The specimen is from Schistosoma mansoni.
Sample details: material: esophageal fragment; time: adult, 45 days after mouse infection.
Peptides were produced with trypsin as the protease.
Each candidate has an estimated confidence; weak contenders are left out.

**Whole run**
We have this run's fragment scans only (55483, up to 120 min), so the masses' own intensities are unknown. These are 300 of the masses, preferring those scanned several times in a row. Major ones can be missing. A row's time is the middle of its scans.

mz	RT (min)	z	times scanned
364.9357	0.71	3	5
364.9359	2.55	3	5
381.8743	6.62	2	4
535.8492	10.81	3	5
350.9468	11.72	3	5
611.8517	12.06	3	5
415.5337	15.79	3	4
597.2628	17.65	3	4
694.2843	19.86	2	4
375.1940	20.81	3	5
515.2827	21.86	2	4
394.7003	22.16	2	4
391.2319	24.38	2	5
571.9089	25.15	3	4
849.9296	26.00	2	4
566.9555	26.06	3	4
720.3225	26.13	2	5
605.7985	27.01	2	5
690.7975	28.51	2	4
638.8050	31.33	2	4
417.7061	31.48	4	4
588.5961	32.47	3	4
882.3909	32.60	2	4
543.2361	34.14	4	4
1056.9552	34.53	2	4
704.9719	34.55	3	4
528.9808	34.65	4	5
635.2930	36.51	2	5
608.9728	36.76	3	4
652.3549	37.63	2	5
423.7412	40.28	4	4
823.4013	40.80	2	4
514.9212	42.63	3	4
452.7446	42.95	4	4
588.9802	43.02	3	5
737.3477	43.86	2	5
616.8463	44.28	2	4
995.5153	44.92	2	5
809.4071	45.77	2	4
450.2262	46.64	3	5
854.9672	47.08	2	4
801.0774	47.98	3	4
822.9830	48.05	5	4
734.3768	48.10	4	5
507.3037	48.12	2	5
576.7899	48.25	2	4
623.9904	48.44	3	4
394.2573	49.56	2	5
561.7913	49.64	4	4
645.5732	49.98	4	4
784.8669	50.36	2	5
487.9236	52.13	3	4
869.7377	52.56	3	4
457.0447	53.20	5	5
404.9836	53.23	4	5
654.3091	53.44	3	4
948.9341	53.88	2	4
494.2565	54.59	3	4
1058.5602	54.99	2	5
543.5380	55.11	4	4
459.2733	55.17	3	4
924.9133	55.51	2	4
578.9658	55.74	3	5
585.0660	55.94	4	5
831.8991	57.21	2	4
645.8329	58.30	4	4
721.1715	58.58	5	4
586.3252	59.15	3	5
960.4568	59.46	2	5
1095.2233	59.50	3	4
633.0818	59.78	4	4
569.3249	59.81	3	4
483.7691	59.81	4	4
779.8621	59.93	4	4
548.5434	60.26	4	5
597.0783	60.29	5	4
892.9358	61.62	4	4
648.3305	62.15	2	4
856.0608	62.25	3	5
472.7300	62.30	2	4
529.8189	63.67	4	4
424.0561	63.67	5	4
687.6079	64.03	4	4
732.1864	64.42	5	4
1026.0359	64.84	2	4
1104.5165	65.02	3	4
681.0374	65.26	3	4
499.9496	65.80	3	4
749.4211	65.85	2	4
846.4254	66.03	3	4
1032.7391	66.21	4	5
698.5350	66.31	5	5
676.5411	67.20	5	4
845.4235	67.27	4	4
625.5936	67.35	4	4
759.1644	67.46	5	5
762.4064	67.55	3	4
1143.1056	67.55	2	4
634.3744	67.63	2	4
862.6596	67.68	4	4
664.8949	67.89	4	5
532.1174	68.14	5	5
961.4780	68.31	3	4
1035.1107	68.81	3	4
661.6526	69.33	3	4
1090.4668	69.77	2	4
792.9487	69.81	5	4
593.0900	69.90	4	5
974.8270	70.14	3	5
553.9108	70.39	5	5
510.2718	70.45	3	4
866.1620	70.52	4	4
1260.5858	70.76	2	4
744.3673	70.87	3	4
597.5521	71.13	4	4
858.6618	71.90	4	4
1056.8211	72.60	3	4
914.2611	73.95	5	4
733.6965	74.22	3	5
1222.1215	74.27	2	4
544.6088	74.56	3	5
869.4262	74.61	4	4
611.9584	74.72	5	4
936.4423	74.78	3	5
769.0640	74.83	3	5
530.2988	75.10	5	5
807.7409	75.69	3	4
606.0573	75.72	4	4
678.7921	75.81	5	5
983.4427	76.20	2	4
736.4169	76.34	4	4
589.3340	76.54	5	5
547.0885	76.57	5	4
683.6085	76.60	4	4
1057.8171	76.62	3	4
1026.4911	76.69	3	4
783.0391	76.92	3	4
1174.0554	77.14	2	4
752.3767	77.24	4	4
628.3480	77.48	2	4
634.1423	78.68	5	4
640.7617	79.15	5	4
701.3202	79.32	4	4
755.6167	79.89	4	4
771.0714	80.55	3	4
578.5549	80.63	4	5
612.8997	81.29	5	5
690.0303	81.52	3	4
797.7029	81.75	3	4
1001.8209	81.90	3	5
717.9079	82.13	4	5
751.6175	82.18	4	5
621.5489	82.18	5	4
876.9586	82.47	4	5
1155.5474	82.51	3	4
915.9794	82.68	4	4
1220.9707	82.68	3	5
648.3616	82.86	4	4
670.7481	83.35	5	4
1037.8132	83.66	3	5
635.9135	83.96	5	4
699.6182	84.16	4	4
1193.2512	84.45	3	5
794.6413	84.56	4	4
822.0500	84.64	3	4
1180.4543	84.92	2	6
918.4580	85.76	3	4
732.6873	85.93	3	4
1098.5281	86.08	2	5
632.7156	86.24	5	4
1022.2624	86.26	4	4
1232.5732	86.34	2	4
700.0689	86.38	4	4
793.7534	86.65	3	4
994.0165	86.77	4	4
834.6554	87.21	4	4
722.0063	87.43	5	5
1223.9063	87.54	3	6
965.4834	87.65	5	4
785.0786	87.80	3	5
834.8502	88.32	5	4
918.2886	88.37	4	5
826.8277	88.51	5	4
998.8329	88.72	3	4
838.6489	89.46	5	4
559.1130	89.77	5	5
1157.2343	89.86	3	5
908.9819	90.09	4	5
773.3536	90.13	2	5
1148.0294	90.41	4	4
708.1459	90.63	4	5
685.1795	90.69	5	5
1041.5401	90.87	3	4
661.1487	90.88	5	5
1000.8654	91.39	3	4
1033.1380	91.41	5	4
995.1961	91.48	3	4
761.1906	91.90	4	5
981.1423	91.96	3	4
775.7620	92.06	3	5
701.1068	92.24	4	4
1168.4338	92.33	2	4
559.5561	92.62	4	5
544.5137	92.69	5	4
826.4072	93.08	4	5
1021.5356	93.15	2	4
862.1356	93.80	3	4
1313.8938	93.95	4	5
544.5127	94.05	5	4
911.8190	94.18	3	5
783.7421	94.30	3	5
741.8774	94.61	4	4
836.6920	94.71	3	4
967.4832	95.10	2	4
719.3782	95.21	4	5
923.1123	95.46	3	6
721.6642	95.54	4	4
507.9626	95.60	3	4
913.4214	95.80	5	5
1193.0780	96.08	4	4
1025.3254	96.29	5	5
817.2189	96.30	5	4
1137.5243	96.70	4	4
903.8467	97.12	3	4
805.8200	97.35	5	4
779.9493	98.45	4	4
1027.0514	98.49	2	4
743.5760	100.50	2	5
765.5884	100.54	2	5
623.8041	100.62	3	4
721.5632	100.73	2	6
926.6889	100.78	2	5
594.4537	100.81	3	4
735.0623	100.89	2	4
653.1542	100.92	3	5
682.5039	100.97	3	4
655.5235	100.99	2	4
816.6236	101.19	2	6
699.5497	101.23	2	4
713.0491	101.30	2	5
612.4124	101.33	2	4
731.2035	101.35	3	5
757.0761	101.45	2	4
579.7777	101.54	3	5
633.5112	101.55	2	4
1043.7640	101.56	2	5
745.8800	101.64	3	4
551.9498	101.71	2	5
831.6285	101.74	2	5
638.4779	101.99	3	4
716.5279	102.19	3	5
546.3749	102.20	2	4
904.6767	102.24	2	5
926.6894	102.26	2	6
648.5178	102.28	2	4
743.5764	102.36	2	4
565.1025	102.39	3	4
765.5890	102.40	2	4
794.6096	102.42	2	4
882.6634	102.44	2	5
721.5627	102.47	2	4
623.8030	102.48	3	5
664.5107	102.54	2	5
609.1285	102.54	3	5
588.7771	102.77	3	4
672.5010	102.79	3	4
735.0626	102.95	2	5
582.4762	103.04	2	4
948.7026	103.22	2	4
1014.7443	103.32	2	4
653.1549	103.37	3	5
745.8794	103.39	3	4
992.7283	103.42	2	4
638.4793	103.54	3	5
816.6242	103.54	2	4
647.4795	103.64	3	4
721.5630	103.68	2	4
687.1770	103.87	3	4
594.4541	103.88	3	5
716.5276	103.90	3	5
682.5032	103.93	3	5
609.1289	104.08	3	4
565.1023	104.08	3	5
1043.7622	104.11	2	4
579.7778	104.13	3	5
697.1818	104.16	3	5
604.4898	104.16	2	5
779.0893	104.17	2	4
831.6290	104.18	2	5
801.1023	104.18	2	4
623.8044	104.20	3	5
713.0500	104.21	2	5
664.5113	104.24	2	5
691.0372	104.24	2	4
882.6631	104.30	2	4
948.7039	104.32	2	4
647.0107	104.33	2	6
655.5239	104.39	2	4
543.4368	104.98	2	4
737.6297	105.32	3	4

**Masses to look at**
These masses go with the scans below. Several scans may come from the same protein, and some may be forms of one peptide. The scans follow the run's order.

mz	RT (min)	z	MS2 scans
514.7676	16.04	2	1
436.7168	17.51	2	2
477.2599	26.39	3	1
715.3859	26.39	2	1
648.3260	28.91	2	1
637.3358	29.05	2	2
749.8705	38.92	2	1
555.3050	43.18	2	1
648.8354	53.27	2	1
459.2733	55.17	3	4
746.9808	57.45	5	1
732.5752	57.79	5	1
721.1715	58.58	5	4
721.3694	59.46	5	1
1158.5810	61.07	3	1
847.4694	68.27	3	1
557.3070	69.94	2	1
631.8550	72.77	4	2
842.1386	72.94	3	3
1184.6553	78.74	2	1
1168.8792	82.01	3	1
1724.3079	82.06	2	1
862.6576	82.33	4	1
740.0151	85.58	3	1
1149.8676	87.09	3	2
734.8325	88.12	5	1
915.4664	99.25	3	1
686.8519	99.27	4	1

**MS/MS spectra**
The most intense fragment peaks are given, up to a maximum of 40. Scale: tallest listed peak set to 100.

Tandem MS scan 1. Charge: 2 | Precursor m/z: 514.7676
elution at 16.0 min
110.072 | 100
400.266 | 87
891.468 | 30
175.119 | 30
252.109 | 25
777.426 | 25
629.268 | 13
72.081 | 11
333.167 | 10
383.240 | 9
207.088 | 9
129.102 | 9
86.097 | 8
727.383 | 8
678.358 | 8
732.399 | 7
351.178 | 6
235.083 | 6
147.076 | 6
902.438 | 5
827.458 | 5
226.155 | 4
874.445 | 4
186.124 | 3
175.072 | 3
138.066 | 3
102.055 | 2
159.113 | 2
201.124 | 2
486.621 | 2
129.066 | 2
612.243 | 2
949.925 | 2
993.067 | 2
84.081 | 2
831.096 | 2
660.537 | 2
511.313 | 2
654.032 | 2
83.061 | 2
Peak assignments:
- 72.081: immonium V
- 84.081: immonium K-NH3
- 110.072: immonium H
- 175.119: y1
- 226.155: PK internal
- 235.083: b2-NH3
- 252.109: b2
- 333.167: b3-H2O
- 351.178: b3
- 383.240: y3-NH3
- 400.266: y3
- 612.243: b5-NH3
- 629.268: b5
- 678.358: y5
- 777.426: y6
- 874.445: y7-NH3
- 891.468: y7
First choice: HNVYDPKR
Posterior probability: 99%
Other possibilities: none close
Source protein: Malate dehydrogenase (G4VBJ0)

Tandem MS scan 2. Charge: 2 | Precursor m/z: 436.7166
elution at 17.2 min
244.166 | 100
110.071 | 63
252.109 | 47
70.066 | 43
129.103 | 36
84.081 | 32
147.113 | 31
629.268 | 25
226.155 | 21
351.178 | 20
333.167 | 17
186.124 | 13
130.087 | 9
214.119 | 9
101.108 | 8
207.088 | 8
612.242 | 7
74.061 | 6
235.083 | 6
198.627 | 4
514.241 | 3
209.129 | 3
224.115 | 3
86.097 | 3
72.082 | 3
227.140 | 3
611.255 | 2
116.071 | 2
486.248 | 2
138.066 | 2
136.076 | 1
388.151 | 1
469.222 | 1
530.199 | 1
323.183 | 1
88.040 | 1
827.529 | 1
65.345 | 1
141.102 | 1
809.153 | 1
Compared with scan 1, this peptide measures about 156.10 Da lighter. Shared peaks include that scan's b2, b3 and b5. Shifted by that mass: scan 1's y3 to 244.166 (y2 here).
Peak assignments:
- 70.066: immonium P
- 72.082: immonium V
- 84.081: immonium K-NH3
- 88.040: immonium D
- 101.108: immonium K
- 110.071: immonium H
- 129.103: y1-H2O
- 130.087: y1-NH3
- 136.076: immonium Y
- 147.113: y1
- 186.124: NV-CO internal
- 214.119: NV internal
- 224.115: a2
- 226.155: y2-H2O
- 227.140: y2-NH3
- 235.083: b2-NH3
- 244.166: y2
- 252.109: b2
- 323.183: a3
- 333.167: b3-H2O
- 351.178: b3
- 486.248: a4
- 514.241: b4
- 611.255: b5-H2O
- 612.242: b5-NH3
- 629.268: b5
First choice: HNVYDPK
Posterior probability: 99%
Other possibilities: none close
Source protein: Malate dehydrogenase (G4VBJ0)

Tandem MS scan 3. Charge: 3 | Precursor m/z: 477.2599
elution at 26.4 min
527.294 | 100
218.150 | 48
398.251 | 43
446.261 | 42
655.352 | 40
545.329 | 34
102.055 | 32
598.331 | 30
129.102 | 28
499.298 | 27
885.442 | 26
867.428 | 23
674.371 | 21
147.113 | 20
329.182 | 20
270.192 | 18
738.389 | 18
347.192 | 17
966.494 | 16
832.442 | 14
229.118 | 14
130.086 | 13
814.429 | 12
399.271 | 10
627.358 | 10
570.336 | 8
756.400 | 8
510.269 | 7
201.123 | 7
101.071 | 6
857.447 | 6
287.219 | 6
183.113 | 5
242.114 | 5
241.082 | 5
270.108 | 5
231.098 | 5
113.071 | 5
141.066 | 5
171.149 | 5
Peak assignments:
- 101.071: immonium Q
- 102.055: immonium E
- 129.102: y1-H2O
- 130.086: y1-NH3
- 147.113: y1
- 201.123: y2-NH3
- 218.150: y2
- 229.118: EV internal
- 231.098: TE internal
- 270.192: b2
- 329.182: y3-H2O
- 347.192: y3
- 398.251: b3
- 446.261: y4
- 499.298: a4
- 510.269: b4-NH3
- 527.294: b4
- 545.329: y5
- 570.336: a5
- 598.331: b5
- 627.358: a6
- 655.352: b6
- 674.371: y6
- 738.389: b7-H2O
- 756.400: b7
- 814.429: y8-H2O
- 832.442: y8
- 857.447: a8
- 867.428: b8-H2O
- 885.442: b8
- 966.494: b9-H2O
First choice: RIQEAGTEVVEAK
Posterior probability: 99%
Other possibilities: none close
Source protein: Malate dehydrogenase (G4VBJ0)

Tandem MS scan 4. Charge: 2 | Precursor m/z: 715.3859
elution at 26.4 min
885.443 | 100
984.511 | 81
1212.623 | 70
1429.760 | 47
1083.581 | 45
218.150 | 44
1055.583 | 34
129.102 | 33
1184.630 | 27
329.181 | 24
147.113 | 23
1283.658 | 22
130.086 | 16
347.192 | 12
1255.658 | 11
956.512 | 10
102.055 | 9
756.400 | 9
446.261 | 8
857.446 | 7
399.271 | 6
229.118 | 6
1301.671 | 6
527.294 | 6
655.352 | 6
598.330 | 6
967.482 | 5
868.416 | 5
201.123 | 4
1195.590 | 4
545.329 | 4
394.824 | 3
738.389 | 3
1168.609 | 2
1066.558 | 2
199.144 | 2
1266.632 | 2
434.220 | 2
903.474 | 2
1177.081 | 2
The same neutral mass as scan 3, at another charge and at about the same time. Recurring here: that scan's b6, b7, b8, y1, y2, y3, y4 and y5.
Peak assignments:
- 102.055: immonium E
- 129.102: y1-H2O
- 130.086: y1-NH3
- 147.113: y1
- 199.144: VV internal
- 201.123: y2-NH3
- 218.150: y2
- 229.118: EV internal
- 329.181: y3-H2O
- 347.192: y3
- 434.220: b8-H2O 2+
- 446.261: y4
- 527.294: b4
- 545.329: y5
- 598.330: b5
- 655.352: b6
- 738.389: b7-H2O
- 756.400: b7
- 857.446: a8
- 868.416: b8-NH3
- 885.443: b8
- 903.474: y9
- 956.512: a9
- 967.482: b9-NH3
- 984.511: b9
- 1055.583: a10
- 1066.558: b10-NH3
- 1083.581: b10
- 1184.630: a11
- 1195.590: b11-NH3
- 1212.623: b11
- 1255.658: y12-H2O
- 1266.632: b12-NH3
- 1283.658: b12
- 1429.760: p
First choice: RIQEAGTEVVEAK
Posterior probability: 99%
Other possibilities: none close
Source protein: Malate dehydrogenase (G4VBJ0)

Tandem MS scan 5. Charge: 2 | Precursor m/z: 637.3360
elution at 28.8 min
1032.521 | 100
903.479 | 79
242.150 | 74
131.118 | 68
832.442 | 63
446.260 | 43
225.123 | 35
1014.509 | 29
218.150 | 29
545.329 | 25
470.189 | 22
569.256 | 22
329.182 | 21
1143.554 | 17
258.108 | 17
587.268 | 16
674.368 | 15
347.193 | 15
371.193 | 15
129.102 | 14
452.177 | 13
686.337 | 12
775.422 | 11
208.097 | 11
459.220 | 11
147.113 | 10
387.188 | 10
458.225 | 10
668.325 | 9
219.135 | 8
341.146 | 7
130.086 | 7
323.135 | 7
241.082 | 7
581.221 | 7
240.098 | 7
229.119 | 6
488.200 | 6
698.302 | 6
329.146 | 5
Against scan 4, the neutral mass is about 156.10 Da lighter. The peaks in common include that scan's y1, y2, y3, y4, y5 and y9. Shifted by that mass: that scan's b4 to 371.193 (b3 here).
Peak assignments:
- 129.102: y1-H2O
- 130.086: y1-NH3
- 147.113: y1
- 218.150: y2
- 225.123: b2-NH3
- 229.119: EV internal
- 240.098: QE-H2O internal
- 242.150: b2
- 258.108: QE internal
- 329.146: QEA internal
- 329.182: y3-H2O
- 347.193: y3
- 371.193: b3
- 387.188: GTEV internal
- 446.260: y4
- 545.329: y5
- 674.368: y6
- 775.422: y7
- 832.442: y8
- 903.479: y9
- 1014.509: y10-H2O
- 1032.521: y10
- 1143.554: y11-NH3
First choice: IQEAGTEVVEAK
Posterior probability: 99%
Other possibilities: none close
Source protein: Malate dehydrogenase (G4VBJ0)

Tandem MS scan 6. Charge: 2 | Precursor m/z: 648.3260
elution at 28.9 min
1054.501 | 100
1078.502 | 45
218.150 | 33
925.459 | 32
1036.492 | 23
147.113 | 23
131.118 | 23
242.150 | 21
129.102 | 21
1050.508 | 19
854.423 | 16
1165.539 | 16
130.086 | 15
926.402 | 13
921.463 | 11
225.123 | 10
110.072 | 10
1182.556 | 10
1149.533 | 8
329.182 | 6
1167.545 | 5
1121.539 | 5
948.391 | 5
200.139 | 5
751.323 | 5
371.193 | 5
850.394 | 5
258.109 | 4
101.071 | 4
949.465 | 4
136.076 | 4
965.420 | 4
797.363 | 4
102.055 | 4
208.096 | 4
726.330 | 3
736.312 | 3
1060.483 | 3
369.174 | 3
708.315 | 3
Relative to scan 5, this peptide measures about 21.98 Da heavier. The peaks in common include that scan's b2, b3, y1 and y2. Moved by the same mass: that scan's y8 to 854.423, y9 to 925.459, y10 to 1054.501.
Peak assignments:
- 101.071: immonium Q
- 102.055: immonium E
- 129.102: y1-H2O
- 130.086: y1-NH3
- 147.113: y1
- 200.139: y2-H2O
- 218.150: y2
- 225.123: b2-NH3
- 242.150: b2
- 258.109: QE internal
- 329.182: y3-H2O
- 371.193: b3
- 751.323: b7
- 850.394: b8
- 854.423: y8
- 921.463: a9
- 925.459: y9
- 949.465: b9
- 1036.492: y10-H2O
- 1050.508: a10
- 1054.501: y10
- 1060.483: b10-H2O
- 1078.502: b10
- 1121.539: a11
- 1149.533: b11
- 1165.539: y11-NH3
- 1182.556: y11
First choice: IQEAGTEVVEAK with a sodium ion in place of a proton (+21.982 Da); the site is not settled
Posterior probability: 90%
Other possibilities: none close
Source protein: Malate dehydrogenase (G4VBJ0)

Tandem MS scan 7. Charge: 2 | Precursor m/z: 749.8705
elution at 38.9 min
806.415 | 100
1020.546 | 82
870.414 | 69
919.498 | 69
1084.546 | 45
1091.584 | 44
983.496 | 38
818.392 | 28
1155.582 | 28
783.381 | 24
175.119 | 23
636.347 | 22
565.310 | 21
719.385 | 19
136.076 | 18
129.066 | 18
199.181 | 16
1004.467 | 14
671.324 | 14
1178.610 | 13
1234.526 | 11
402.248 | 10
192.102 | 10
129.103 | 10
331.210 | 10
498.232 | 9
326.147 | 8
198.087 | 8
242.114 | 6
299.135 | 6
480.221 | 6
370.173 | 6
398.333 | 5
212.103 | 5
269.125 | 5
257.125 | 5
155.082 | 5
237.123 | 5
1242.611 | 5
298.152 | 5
Peak assignments:
- 129.066: b2
- 136.076: immonium Y
- 175.119: y1
- 257.125: b4
- 326.147: b5-H2O
- 331.210: y3
- 402.248: y4
- 498.232: b7-H2O
- 565.310: y5
- 636.347: y6
- 719.385: y7-CH4SO
- 783.381: y7
- 806.415: y8-CH4SO
- 870.414: y8
- 919.498: y9-CH4SO
- 983.496: y9
- 1020.546: y10-CH4SO
- 1084.546: y10
- 1091.584: y11-CH4SO
- 1155.582: y11
- 1178.610: y12-CH4SO
- 1242.611: y12
First choice: AGAGSATLSM(ox)AYAGVR
Posterior probability: 99%
Other possibilities: none close
Source protein: Malate dehydrogenase (G4VBJ0)

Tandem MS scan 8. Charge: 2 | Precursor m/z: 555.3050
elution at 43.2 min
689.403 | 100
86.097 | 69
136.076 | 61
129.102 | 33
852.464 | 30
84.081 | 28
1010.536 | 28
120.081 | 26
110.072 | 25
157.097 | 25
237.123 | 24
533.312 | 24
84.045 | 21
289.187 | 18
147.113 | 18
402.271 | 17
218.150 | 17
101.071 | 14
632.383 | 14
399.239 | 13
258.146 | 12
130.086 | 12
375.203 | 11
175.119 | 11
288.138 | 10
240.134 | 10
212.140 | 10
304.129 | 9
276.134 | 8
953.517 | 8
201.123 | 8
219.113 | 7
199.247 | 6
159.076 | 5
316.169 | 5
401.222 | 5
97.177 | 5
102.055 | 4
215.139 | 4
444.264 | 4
Peak assignments:
- 84.081: immonium K-NH3
- 86.097: immonium L/I
- 129.102: a2
- 130.086: y1-NH3
- 136.076: immonium Y
- 147.113: y1
- 157.097: b2
- 159.076: GT internal
- 201.123: y2-NH3
- 218.150: y2
- 240.134: b3-H2O
- 258.146: b3
- 288.138: GVM internal
- 289.187: y3
- 316.169: MLA internal
- 401.222: GVML internal
- 402.271: y4
- 533.312: y5
- 632.383: y6
- 689.403: y7
- 852.464: y8
- 953.517: y9
- 1010.536: y10
First choice: VGTYGVMLAAK
Posterior probability: 99%
Other possibilities: none close
Source protein: Translation initiation factor eIF2B subunit beta (A0A3Q0KCL1)

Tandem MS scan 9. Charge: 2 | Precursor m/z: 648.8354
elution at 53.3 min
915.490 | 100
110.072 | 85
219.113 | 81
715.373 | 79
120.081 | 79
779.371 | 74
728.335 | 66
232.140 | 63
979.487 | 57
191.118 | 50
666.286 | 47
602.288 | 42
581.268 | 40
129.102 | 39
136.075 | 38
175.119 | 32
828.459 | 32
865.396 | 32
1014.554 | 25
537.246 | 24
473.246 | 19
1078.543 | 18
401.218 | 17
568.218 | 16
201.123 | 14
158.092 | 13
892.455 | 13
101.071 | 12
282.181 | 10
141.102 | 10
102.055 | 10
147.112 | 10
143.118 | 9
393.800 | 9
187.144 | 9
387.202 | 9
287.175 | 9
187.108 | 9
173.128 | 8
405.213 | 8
Peak assignments:
- 102.055: immonium E
- 120.081: immonium F
- 158.092: y1-NH3
- 173.128: SL-CO internal
- 175.119: y1
- 187.108: VS internal
- 191.118: a2
- 201.123: SL internal
- 219.113: b2
- 232.140: y2
- 387.202: b4-H2O
- 405.213: b4
- 473.246: y5-CH4SO
- 537.246: y5
- 602.288: y6-CH4SO
- 666.286: y6
- 715.373: y7-CH4SO
- 779.371: y7
- 828.459: y8-CH4SO
- 892.455: y8
- 915.490: y9-CH4SO
- 979.487: y9
- 1014.554: y10-CH4SO
First choice: FAVSLLEAM(ox)SGR
Posterior probability: 99%
Other possibilities: none close
Source protein: Malate dehydrogenase (G4VBJ0)

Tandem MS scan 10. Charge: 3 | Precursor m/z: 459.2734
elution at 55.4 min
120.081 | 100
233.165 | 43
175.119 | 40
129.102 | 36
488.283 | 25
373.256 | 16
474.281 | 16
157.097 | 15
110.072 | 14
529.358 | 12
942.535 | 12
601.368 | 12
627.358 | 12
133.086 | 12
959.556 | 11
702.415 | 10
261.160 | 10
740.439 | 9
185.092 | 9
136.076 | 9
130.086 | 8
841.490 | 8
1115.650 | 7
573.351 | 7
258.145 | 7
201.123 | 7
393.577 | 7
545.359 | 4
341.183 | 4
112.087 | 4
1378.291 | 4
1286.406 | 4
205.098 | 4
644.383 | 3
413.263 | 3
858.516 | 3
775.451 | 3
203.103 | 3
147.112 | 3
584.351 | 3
Peak assignments:
- 112.087: immonium R-NH3
- 120.081: immonium F
- 129.102: GV-CO internal
- 157.097: GV internal
- 175.119: y1
- 185.092: TT-H2O internal
- 201.123: VT internal
- 203.103: TT internal
- 205.098: FG internal
- 233.165: LF-CO internal
- 258.145: GVT internal
- 261.160: LF internal
- 373.256: y3
- 474.281: b4
- 488.283: y4
- 545.359: a5
- 573.351: b5
- 601.368: y5
- 702.415: y6
- 775.451: b7
- 942.535: y9-NH3
- 959.556: y9
First choice: RLFGVTTLDVVR
Posterior probability: 99%
Other possibilities: none close
Source protein: Malate dehydrogenase (G4VBJ0)

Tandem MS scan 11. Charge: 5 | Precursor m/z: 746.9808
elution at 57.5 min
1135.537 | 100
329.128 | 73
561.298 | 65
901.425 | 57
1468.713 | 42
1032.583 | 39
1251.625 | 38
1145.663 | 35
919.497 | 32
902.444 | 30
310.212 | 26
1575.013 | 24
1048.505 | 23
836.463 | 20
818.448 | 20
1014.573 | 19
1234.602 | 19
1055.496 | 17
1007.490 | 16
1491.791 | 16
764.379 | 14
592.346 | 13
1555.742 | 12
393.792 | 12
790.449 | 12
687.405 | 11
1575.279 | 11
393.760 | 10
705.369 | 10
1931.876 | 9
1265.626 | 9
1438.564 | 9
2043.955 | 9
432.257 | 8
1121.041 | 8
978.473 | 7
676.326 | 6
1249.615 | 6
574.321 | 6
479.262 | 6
Peak assignments:
- 310.212: PVI internal
- 329.128: b3-H2O
- 432.257: y3
- 561.298: y4
- 676.326: y5
- 901.425: y7
- 1048.505: y8
- 1135.537: y9
- 1234.602: y10
- 1265.626: b13
- 1468.713: y12
- 1491.791: b15
- 1555.742: y13
- 2043.955: y17
First choice: VSC(cam)PVIGGHSGITILPVISQC(cam)SPHVSFPQDEREK
Posterior probability: 90%
Other possibilities: none close
Source protein: Malate dehydrogenase (G4VBJ0)

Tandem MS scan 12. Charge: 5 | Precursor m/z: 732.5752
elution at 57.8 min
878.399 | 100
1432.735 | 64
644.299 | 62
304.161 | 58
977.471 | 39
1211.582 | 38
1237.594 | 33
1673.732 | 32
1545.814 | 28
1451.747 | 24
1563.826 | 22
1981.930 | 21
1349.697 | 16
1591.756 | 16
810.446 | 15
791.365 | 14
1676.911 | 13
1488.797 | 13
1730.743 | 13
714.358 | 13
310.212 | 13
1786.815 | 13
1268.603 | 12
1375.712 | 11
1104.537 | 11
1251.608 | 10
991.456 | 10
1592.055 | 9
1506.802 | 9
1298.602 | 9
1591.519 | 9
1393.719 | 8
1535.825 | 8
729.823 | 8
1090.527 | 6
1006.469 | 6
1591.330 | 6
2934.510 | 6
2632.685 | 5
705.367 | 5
Peak assignments: none made
First choice: no confident match

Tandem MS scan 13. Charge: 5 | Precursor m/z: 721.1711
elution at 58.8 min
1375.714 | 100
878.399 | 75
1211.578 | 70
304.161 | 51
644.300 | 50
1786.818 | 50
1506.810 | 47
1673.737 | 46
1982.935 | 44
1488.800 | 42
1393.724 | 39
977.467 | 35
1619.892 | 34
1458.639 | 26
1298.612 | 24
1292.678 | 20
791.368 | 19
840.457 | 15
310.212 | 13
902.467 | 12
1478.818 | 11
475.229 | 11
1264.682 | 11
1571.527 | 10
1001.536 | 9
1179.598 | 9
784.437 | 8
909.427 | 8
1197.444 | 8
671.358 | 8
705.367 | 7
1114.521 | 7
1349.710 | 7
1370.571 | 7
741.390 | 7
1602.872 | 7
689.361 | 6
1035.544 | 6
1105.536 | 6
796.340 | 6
Peak assignments:
- 304.161: y2
- 310.212: PVI internal
- 475.229: b4
- 644.300: y5
- 671.358: b6
- 784.437: b7
- 791.368: y6
- 878.399: y7
- 977.467: y8
- 1035.544: b10
- 1105.536: b11-NH3
- 1114.521: y9
- 1179.598: b12
- 1211.578: y10
- 1264.682: a13
- 1292.678: b13
- 1298.612: y11
- 1375.714: b14-H2O
- 1393.724: b14
- 1458.639: y12
- 1478.818: a15
- 1488.800: b15-H2O
- 1506.810: b15
- 1602.872: b16-NH3
- 1619.892: b16
- 1673.737: y14
- 1786.818: y15
- 1982.935: y17
First choice: KVSC(cam)PVIGGHSGITILPVISQC(cam)SPHVSFPQDER
Posterior probability: 99%
Other possibilities: none close
Source protein: Malate dehydrogenase (G4VBJ0)

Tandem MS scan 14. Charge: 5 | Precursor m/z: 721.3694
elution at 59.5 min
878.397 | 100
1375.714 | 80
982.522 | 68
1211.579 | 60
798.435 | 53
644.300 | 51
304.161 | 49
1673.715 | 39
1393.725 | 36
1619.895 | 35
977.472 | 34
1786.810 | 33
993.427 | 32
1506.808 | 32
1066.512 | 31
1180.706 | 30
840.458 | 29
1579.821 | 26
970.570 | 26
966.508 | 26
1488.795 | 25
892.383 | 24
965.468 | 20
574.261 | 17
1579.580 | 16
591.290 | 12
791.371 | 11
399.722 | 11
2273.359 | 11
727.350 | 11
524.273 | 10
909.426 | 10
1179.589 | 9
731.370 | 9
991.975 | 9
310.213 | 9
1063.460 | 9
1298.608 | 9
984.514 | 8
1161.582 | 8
Peak assignments:
- 304.161: y2
- 310.213: PVI internal
- 644.300: y5
- 791.371: y6
- 878.397: y7
- 977.472: y8
- 991.975: y17 2+
- 1161.582: b12-H2O
- 1179.589: b12
- 1211.579: y10
- 1298.608: y11
- 1375.714: b14-H2O
- 1393.725: b14
- 1488.795: b15-H2O
- 1506.808: b15
- 1619.895: b16
- 1673.715: y14
- 1786.810: y15
First choice: KVSC(cam)PVIGGHSGITILPVISQC(cam)SPHVSFPQDER via the M+1 peak
Posterior probability: 90%
Other possibilities: none close
Source protein: Malate dehydrogenase (G4VBJ0)

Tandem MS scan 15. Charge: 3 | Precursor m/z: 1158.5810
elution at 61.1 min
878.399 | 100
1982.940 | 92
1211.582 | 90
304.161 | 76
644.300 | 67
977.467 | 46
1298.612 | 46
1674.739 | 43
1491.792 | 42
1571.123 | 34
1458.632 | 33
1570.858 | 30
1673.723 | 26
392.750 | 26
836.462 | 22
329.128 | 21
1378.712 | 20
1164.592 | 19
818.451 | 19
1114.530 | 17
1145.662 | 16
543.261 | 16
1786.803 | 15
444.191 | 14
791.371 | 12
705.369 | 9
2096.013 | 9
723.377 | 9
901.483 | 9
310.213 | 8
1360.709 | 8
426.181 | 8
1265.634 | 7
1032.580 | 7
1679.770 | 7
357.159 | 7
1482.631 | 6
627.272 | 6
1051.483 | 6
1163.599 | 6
Compared with scan 13, the neutral mass is about 128.10 Da lighter. Shared peaks include scan 13's y8, y9, y10, y11, y12, y14, y15 and y17. Moved by the same mass: that scan's b6 to 543.261 (b5 here), b12 to 1051.483 (b11 here), b13 to 1164.592 (b12 here), b14 to 1265.634 (b13 here), b15 to 1378.712 (b14 here).
Peak assignments:
- 304.161: y2
- 310.213: PVI internal
- 329.128: b3-H2O
- 357.159: C(cam)PV internal
- 426.181: b4-H2O
- 444.191: b4
- 543.261: b5
- 627.272: y5-NH3
- 644.300: y5
- 791.371: y6
- 878.399: y7
- 977.467: y8
- 1051.483: b11
- 1114.530: y9
- 1164.592: b12
- 1211.582: y10
- 1265.634: b13
- 1298.612: y11
- 1360.709: b14-H2O
- 1378.712: b14
- 1458.632: y12
- 1491.792: b15
- 1570.858: b16-H2O
- 1673.723: y14
- 1674.739: y14 M+1
- 1786.803: y15
- 1982.940: y17
- 2096.013: y18
First choice: VSC(cam)PVIGGHSGITILPVISQC(cam)SPHVSFPQDER
Posterior probability: 99%
Other possibilities: none close
Source protein: Malate dehydrogenase (G4VBJ0)

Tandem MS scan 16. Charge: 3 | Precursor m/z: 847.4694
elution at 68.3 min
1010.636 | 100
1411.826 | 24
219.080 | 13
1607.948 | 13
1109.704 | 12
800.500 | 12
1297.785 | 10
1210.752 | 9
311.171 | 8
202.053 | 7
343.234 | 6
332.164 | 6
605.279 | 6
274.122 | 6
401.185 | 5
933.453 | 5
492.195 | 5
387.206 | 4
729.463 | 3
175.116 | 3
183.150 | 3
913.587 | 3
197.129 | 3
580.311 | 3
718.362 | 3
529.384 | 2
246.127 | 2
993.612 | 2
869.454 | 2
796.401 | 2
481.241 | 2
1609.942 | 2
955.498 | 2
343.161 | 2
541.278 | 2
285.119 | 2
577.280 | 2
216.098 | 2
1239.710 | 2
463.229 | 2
Peak assignments:
- 175.116: y1
- 197.129: PV internal
- 216.098: TN internal
- 219.080: b2
- 246.127: IC(cam)-CO internal
- 274.122: IC(cam) internal
- 311.171: NPV internal
- 332.164: b3
- 387.206: IC(cam)I internal
- 492.195: b4
- 529.384: y4
- 541.278: b5-CH4SO
- 577.280: a5
- 605.279: b5
- 718.362: b6
- 729.463: y6
- 800.500: y7
- 869.454: b8-CH4SO
- 913.587: y8
- 933.453: b8
- 993.612: y9-NH3
- 1010.636: y9
- 1109.704: y10
- 1210.752: y11
- 1297.785: y12
- 1411.826: y13
- 1607.948: y15
First choice: AM(ox)IC(cam)IITNPVNSTVPIAAEILKR
Posterior probability: 99%
Other possibilities: none close
Source protein: Malate dehydrogenase (G4VBJ0)

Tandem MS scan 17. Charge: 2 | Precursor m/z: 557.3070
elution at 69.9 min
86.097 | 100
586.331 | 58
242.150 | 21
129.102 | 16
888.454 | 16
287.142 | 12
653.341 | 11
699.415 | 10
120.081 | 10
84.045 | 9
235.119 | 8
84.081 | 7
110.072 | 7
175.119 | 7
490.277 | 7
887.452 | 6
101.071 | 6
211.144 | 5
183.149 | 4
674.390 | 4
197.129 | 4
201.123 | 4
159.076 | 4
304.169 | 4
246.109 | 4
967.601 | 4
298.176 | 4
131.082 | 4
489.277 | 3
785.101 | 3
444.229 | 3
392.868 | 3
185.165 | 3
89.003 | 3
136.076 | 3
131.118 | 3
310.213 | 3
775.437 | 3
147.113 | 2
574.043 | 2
Peak assignments:
- 84.045: immonium Q-NH3
- 86.097: immonium L/I
- 101.071: immonium Q
- 175.119: y1
- 183.149: IP-CO internal
- 201.123: SI internal
- 211.144: IP internal
- 242.150: LQ internal
- 287.142: b2
- 298.176: IPS internal
- 489.277: y4
- 586.331: y5
- 699.415: y6
First choice: (ac)-MLQIPSINR
Posterior probability: 98%
Other possibilities: none close
Source protein: Translation initiation factor eIF2B subunit beta (A0A3Q0KCL1)

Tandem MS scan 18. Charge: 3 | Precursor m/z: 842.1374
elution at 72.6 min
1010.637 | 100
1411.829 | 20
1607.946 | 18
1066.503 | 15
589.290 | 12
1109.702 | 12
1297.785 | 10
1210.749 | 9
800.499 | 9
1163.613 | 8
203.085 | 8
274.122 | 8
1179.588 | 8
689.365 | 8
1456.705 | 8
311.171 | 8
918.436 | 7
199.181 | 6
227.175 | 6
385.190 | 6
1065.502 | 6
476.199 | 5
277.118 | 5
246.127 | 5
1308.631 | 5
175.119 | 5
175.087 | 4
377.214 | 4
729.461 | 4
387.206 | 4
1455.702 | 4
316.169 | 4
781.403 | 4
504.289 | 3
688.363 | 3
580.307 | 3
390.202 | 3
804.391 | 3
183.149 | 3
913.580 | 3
Relative to scan 16, this peptide measures about 16.00 Da lighter. Shared peaks include that scan's y7, y8, y9, y10, y11, y12, y13 and y15. Moved by the same mass: that scan's b2 to 203.085, b3 to 316.169, b4 to 476.199.
Peak assignments:
- 175.119: y1
- 199.181: II-CO internal
- 203.085: b2
- 227.175: II internal
- 246.127: IC(cam)-CO internal
- 274.122: IC(cam) internal
- 311.171: NPV internal
- 316.169: b3
- 387.206: IC(cam)I internal
- 476.199: b4
- 729.461: y6
- 800.499: y7
- 913.580: y8
- 1010.637: y9
- 1109.702: y10
- 1210.749: y11
- 1297.785: y12
- 1411.829: y13
- 1607.946: y15
First choice: AMIC(cam)IITNPVNSTVPIAAEILKR
Posterior probability: 99%
Other possibilities: none close
Source protein: Malate dehydrogenase (G4VBJ0)

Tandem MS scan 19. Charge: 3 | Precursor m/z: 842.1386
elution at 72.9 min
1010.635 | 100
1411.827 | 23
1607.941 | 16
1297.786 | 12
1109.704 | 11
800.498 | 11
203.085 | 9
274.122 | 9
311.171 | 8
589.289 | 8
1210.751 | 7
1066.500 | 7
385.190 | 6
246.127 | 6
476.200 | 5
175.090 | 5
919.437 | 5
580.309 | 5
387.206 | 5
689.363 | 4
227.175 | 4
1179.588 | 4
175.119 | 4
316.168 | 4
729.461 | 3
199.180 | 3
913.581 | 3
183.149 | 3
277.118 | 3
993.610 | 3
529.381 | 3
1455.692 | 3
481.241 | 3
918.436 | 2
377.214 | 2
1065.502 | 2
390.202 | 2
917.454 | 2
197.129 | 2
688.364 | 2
Same precursor as scan 18 and at about the same time. Recurring here: that scan's y7, y8, y9, y10, y11, y12, y13 and y15.
Peak assignments:
- 175.090: a2
- 175.119: y1
- 197.129: PV internal
- 199.180: II-CO internal
- 203.085: b2
- 227.175: II internal
- 246.127: IC(cam)-CO internal
- 274.122: IC(cam) internal
- 311.171: NPV internal
- 316.168: b3
- 387.206: IC(cam)I internal
- 476.200: b4
- 529.381: y4
- 589.289: b5
- 729.461: y6
- 800.498: y7
- 913.581: y8
- 917.454: b8
- 993.610: y9-NH3
- 1010.635: y9
- 1109.704: y10
- 1210.751: y11
- 1297.786: y12
- 1411.827: y13
- 1607.941: y15
First choice: AMIC(cam)IITNPVNSTVPIAAEILKR
Posterior probability: 99%
Other possibilities: none close
Source protein: Malate dehydrogenase (G4VBJ0)

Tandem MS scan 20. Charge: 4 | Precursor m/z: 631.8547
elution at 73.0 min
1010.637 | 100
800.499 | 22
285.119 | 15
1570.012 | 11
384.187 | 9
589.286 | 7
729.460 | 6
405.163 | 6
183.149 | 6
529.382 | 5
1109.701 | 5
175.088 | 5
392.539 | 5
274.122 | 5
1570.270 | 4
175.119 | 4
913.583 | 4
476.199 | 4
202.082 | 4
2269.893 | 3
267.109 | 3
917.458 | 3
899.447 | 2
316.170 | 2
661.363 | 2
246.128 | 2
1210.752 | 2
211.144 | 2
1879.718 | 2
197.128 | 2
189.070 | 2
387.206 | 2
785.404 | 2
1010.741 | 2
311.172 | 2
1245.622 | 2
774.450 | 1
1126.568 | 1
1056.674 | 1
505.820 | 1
Same neutral mass as scan 18, at another charge and at about the same time. Shared peaks include that scan's b4, y1, y6, y7, y8, y9, y10 and y11.
Peak assignments:
- 175.088: a2
- 175.119: y1
- 183.149: PI-CO internal
- 197.128: PV internal
- 202.082: NS internal
- 211.144: PI internal
- 246.128: IC(cam)-CO internal
- 274.122: IC(cam) internal
- 311.172: NPV internal
- 316.170: b3
- 387.206: IC(cam)I internal
- 405.163: MIC(cam) internal
- 476.199: b4
- 505.820: y9 2+
- 529.382: y4
- 589.286: b5
- 729.460: y6
- 785.404: b7-H2O
- 800.499: y7
- 899.447: b8-H2O
- 913.583: y8
- 917.458: b8
- 1010.637: y9
- 1109.701: y10
- 1210.752: y11
First choice: AMIC(cam)IITNPVNSTVPIAAEILKR
Posterior probability: 99%
Other possibilities: none close
Source protein: Malate dehydrogenase (G4VBJ0)

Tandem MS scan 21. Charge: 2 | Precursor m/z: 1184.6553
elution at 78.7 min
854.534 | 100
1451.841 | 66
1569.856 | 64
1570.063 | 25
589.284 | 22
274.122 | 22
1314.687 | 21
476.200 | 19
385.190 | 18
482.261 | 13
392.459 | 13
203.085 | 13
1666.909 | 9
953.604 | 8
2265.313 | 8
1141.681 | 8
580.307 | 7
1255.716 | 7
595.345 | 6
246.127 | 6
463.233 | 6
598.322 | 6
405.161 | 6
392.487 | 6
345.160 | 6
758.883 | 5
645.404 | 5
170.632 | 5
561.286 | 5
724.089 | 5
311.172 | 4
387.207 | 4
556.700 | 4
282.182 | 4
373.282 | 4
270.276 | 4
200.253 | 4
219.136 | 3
Relative to scan 20, the neutral mass is about 156.09 Da lighter. Shared peaks include scan 20's b4 and b5. Shifted by that mass: scan 20's y4 to 373.282 (y3 here), y9 to 854.534 (y8 here), y10 to 953.604 (y9 here).
Peak assignments:
- 203.085: b2
- 246.127: IC(cam)-CO internal
- 274.122: IC(cam) internal
- 282.182: PIA internal
- 311.172: NPV internal
- 373.282: y3
- 387.207: IC(cam)I internal
- 405.161: MIC(cam) internal
- 476.200: b4
- 482.261: PIAAE internal
- 561.286: a5
- 589.284: b5
- 595.345: PIAAEI internal
- 598.322: PVNSTV internal
- 854.534: y8
- 953.604: y9
- 1141.681: y11
- 1255.716: y12
- 1451.841: y14
First choice: AMIC(cam)IITNPVNSTVPIAAEILK
Posterior probability: 90%
Other possibilities: none close
Source protein: Malate dehydrogenase (G4VBJ0)

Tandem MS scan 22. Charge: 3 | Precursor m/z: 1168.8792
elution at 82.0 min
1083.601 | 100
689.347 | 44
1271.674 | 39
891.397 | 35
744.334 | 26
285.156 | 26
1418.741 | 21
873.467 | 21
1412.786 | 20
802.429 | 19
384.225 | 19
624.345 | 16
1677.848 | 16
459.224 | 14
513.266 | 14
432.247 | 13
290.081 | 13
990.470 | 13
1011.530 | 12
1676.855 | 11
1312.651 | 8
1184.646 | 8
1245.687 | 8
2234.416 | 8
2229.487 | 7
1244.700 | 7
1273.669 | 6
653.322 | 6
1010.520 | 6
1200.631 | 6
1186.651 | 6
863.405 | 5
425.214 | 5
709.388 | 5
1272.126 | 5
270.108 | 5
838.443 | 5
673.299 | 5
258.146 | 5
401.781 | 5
Peak assignments:
- 258.146: y2-H2O
- 285.156: b3
- 290.081: EC(cam) internal
- 384.225: b4
- 432.247: y4
- 513.266: b5
- 673.299: b6
- 689.347: y7
- 744.334: b7
- 802.429: y8
- 863.405: a8
- 873.467: y9
- 891.397: b8
- 990.470: b9
- 1083.601: y11
- 1184.646: y12
- 1271.674: y13
- 1418.741: y14
- 1676.855: y16-H2O
- 1677.848: y16-NH3
First choice: (cam)-AGVVEC(cam)AFVESDVTEC(cam)EFFSTPLALGAEGVEK
Posterior probability: 40%
Other possibilities: none close
Source protein: Malate dehydrogenase (G4VBJ0), if the peptide is right

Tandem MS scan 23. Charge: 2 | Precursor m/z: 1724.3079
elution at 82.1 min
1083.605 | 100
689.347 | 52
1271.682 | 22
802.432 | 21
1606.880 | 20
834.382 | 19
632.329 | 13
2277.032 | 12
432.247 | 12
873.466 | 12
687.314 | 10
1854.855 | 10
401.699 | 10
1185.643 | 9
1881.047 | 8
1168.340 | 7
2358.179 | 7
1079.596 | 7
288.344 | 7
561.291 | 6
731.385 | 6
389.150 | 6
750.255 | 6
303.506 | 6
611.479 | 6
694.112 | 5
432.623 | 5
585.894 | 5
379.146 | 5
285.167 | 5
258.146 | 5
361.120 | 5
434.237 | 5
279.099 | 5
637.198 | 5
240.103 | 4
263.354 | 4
Peak assignments:
- 258.146: y2-H2O
- 361.120: EC(cam)A internal
- 379.146: C(cam)AF internal
- 389.150: VEC(cam) internal
- 432.247: y4
- 561.291: y5
- 632.329: y6
- 687.314: b7
- 689.347: y7
- 802.432: y8
- 834.382: b8
- 873.466: y9
- 1083.605: y11
- 1271.682: y13
First choice: AGVVEC(cam)AFVESDVTEC(cam)EFFSTPLALGAEGVEK
Posterior probability: 90%
Other possibilities: none close
Source protein: Malate dehydrogenase (G4VBJ0)

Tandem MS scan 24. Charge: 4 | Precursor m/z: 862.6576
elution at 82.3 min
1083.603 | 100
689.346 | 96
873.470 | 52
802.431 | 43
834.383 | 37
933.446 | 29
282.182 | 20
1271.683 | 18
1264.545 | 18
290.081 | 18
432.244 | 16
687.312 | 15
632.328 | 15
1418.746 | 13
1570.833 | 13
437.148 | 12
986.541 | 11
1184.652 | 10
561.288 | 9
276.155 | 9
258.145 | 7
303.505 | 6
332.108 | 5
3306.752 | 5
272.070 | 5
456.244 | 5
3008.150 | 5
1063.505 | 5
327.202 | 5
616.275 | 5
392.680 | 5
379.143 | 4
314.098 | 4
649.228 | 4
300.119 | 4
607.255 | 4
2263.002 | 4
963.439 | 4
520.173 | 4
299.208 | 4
The same neutral mass as scan 23, at another charge and at about the same time. Shared peaks include that scan's y4, y5, y6, y7, y8, y9, y11 and y13.
Peak assignments:
- 258.145: y2-H2O
- 272.070: EC(cam)-H2O internal
- 276.155: y2
- 282.182: PLA internal
- 290.081: EC(cam) internal
- 299.208: a4
- 314.098: ESD-H2O internal
- 327.202: b4
- 332.108: ESD internal
- 379.143: C(cam)AF internal
- 432.244: y4
- 437.148: C(cam)EF internal
- 456.244: b5
- 520.173: TEC(cam)E internal
- 561.288: y5
- 616.275: b6
- 632.328: y6
- 687.312: b7
- 689.346: y7
- 802.431: y8
- 834.383: b8
- 873.470: y9
- 933.446: b9
- 986.541: y10
- 1083.603: y11
- 1184.652: y12
- 1264.545: b12
- 1271.683: y13
- 1418.746: y14
First choice: AGVVEC(cam)AFVESDVTEC(cam)EFFSTPLALGAEGVEK
Posterior probability: 99%
Other possibilities: none close
Source protein: Malate dehydrogenase (G4VBJ0)

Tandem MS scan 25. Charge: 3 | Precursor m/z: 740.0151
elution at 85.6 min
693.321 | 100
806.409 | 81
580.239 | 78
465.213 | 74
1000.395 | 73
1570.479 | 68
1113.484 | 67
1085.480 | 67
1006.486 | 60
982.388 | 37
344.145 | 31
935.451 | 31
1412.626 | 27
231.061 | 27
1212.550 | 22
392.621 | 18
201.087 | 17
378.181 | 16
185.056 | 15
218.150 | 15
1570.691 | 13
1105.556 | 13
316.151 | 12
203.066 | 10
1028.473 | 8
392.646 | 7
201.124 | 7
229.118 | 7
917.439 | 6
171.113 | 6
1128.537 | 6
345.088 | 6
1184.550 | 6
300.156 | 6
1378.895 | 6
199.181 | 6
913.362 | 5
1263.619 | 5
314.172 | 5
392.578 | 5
Peak assignments: none made
First choice: no confident match

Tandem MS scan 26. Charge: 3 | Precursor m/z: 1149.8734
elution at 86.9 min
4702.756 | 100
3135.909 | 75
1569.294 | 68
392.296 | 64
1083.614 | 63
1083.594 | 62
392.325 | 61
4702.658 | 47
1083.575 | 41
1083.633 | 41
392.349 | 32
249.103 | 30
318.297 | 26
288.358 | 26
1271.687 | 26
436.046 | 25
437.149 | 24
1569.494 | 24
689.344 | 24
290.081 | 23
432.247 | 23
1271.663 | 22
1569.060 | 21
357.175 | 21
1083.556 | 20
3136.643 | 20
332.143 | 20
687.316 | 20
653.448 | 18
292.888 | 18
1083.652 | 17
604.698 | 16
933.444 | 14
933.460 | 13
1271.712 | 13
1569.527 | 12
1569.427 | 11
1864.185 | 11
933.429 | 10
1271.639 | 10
Same neutral mass as scan 23, in a different charge state, but 5 min later. Shared peaks include that scan's b7, y4, y7, y11 and y13.
Peak assignments:
- 432.247: y4
- 687.316: b7
- 689.344: y7
- 933.444: b9
- 1083.614: y11
- 1271.687: y13
First choice: AGVVEC(cam)AFVESDVTEC(cam)EFFSTPLALGAEGVEK
Posterior probability: 60%
Other possibilities: none close
Source protein: Malate dehydrogenase (G4VBJ0), if the peptide is right

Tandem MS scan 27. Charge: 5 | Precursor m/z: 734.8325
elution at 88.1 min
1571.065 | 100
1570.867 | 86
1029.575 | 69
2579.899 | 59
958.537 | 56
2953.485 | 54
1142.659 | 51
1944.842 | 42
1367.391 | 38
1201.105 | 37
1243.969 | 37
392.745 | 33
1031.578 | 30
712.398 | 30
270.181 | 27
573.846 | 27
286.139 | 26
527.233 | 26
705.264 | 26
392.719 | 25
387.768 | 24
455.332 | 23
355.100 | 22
Peak assignments:
- 270.181: b3
- 712.398: b9
- 958.537: y8
- 1029.575: y9
- 1142.659: y10
First choice: VAVLGASGGIGQPLSLLLKQSPLISQLALYDIAHVK
Posterior probability: 60%
Other possibilities: none close
Source protein: Malate dehydrogenase (G4VBJ0), if the peptide is right

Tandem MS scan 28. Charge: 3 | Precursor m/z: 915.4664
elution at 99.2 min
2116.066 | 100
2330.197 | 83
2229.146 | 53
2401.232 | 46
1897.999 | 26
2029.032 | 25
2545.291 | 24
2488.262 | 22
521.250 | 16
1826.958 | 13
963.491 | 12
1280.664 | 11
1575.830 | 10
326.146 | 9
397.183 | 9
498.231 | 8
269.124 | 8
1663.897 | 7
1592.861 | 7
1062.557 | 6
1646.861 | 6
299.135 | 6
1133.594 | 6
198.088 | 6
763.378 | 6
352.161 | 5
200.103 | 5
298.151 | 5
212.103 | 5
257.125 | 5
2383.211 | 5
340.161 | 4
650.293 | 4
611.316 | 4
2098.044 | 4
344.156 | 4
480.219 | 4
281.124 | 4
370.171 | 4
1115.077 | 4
Compared with scan 7, this peptide measures about 1245.65 Da heavier. The peaks in common include scan 7's b4. Moved by the same mass: that scan's y7 to 2029.032 (y19 here), y8 to 2116.066 (y20 here), y9 to 2229.146 (y21 here), y10 to 2330.197 (y22 here), y11 to 2401.232 (y23 here).
Peak assignments:
- 200.103: b3
- 257.125: b4
- 326.146: b5-H2O
- 344.156: b5
- 397.183: b6-H2O
- 498.231: b7-H2O
- 521.250: y5
- 611.316: b8-H2O
- 650.293: y6
- 763.378: y7
- 963.491: y9
- 1062.557: y10
- 1115.077: y21 2+
- 1133.594: y11
- 1280.664: y12
- 1575.830: y15-NH3
- 1592.861: y15
- 1646.861: y16-NH3
- 1663.897: y16
- 1826.958: y17
- 1897.999: y18
- 2029.032: y19
- 2098.044: y20-H2O
- 2116.066: y20
- 2229.146: y21
- 2330.197: y22
- 2383.211: y23-H2O
- 2401.232: y23
- 2488.262: y24
- 2545.291: y25
First choice: AGAGSATLSMAYAGVRFAVSLLEAMSGR
Posterior probability: 99%
Other possibilities: none close
Source protein: Malate dehydrogenase (G4VBJ0)

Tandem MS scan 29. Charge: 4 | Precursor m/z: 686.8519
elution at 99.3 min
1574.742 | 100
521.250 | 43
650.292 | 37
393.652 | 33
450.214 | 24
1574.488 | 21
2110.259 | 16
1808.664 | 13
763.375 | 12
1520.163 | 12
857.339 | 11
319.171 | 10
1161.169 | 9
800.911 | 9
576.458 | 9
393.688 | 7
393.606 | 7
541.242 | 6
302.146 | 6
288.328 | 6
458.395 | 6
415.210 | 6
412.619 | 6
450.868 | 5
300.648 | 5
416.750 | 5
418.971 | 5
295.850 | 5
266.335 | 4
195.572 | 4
The same neutral mass as scan 28, at another charge and at about the same time. The peaks in common include scan 28's y5, y6 and y7.
Peak assignments:
- 302.146: y3-NH3
- 319.171: y3
- 450.214: y4
- 521.250: y5
- 650.292: y6
- 763.375: y7
First choice: AGAGSATLSMAYAGVRFAVSLLEAMSGR
Posterior probability: 60%
Other possibilities: none close
Source protein: Malate dehydrogenase (G4VBJ0), if the peptide is right

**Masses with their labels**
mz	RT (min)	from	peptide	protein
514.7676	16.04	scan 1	HNVYDPKR	Malate dehydrogenase (G4VBJ0)
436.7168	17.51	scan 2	HNVYDPK	Malate dehydrogenase (G4VBJ0)
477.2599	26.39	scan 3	RIQEAGTEVVEAK	Malate dehydrogenase (G4VBJ0)
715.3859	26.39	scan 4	RIQEAGTEVVEAK	Malate dehydrogenase (G4VBJ0)
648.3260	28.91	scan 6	IQEAGTEVVEAK with a sodium ion in place of a proton (+21.982 Da) (unlocalised)	Malate dehydrogenase (G4VBJ0)
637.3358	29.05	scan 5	IQEAGTEVVEAK	Malate dehydrogenase (G4VBJ0)
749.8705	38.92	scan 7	AGAGSATLSM(ox)AYAGVR	Malate dehydrogenase (G4VBJ0)
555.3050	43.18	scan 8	VGTYGVMLAAK	Translation initiation factor eIF2B subunit beta (A0A3Q0KCL1)
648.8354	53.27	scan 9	FAVSLLEAM(ox)SGR	Malate dehydrogenase (G4VBJ0)
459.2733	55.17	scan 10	RLFGVTTLDVVR	Malate dehydrogenase (G4VBJ0)
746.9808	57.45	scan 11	VSC(cam)PVIGGHSGITILPVISQC(cam)SPHVSFPQDEREK	Malate dehydrogenase (G4VBJ0)
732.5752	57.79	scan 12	unassigned	-
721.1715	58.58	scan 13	KVSC(cam)PVIGGHSGITILPVISQC(cam)SPHVSFPQDER	Malate dehydrogenase (G4VBJ0)
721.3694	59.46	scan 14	KVSC(cam)PVIGGHSGITILPVISQC(cam)SPHVSFPQDER via the M+1 peak	Malate dehydrogenase (G4VBJ0)
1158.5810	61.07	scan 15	VSC(cam)PVIGGHSGITILPVISQC(cam)SPHVSFPQDER	Malate dehydrogenase (G4VBJ0)
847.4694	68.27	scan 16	AM(ox)IC(cam)IITNPVNSTVPIAAEILKR	Malate dehydrogenase (G4VBJ0)
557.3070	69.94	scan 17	(ac)-MLQIPSINR	Translation initiation factor eIF2B subunit beta (A0A3Q0KCL1)
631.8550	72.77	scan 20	AMIC(cam)IITNPVNSTVPIAAEILKR	Malate dehydrogenase (G4VBJ0)
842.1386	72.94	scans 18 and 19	AMIC(cam)IITNPVNSTVPIAAEILKR	Malate dehydrogenase (G4VBJ0)
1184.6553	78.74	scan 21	AMIC(cam)IITNPVNSTVPIAAEILK	Malate dehydrogenase (G4VBJ0)
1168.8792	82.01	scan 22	(cam)-AGVVEC(cam)AFVESDVTEC(cam)EFFSTPLALGAEGVEK (only a guess)	Malate dehydrogenase (G4VBJ0), if the peptide is right
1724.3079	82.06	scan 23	AGVVEC(cam)AFVESDVTEC(cam)EFFSTPLALGAEGVEK	Malate dehydrogenase (G4VBJ0)
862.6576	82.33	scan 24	AGVVEC(cam)AFVESDVTEC(cam)EFFSTPLALGAEGVEK	Malate dehydrogenase (G4VBJ0)
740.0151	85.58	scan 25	unassigned	-
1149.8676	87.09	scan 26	AGVVEC(cam)AFVESDVTEC(cam)EFFSTPLALGAEGVEK (uncertain)	Malate dehydrogenase (G4VBJ0), if the peptide is right
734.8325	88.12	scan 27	VAVLGASGGIGQPLSLLLKQSPLISQLALYDIAHVK (uncertain)	Malate dehydrogenase (G4VBJ0), if the peptide is right
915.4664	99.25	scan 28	AGAGSATLSMAYAGVRFAVSLLEAMSGR	Malate dehydrogenase (G4VBJ0)
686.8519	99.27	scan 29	AGAGSATLSMAYAGVRFAVSLLEAMSGR (uncertain)	Malate dehydrogenase (G4VBJ0), if the peptide is right

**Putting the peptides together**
- Scans 1, 2, 3, 4, 5, 6, 7, 9, 10, 11, 13, 14, 15, 16, 18, 19, 20, 21, 23, 24 and 28: 14 peptides of Malate dehydrogenase (G4VBJ0). These scans cover residues 136-177, 192-226 and 230-302 of its 341 residues. Scans 22, 26, 27 and 29 may belong here too.
- Scans 8 and 17: 2 peptides of Translation initiation factor eIF2B subunit beta (A0A3Q0KCL1). These scans cover residues 1-9 and 233-243 of its 368 residues.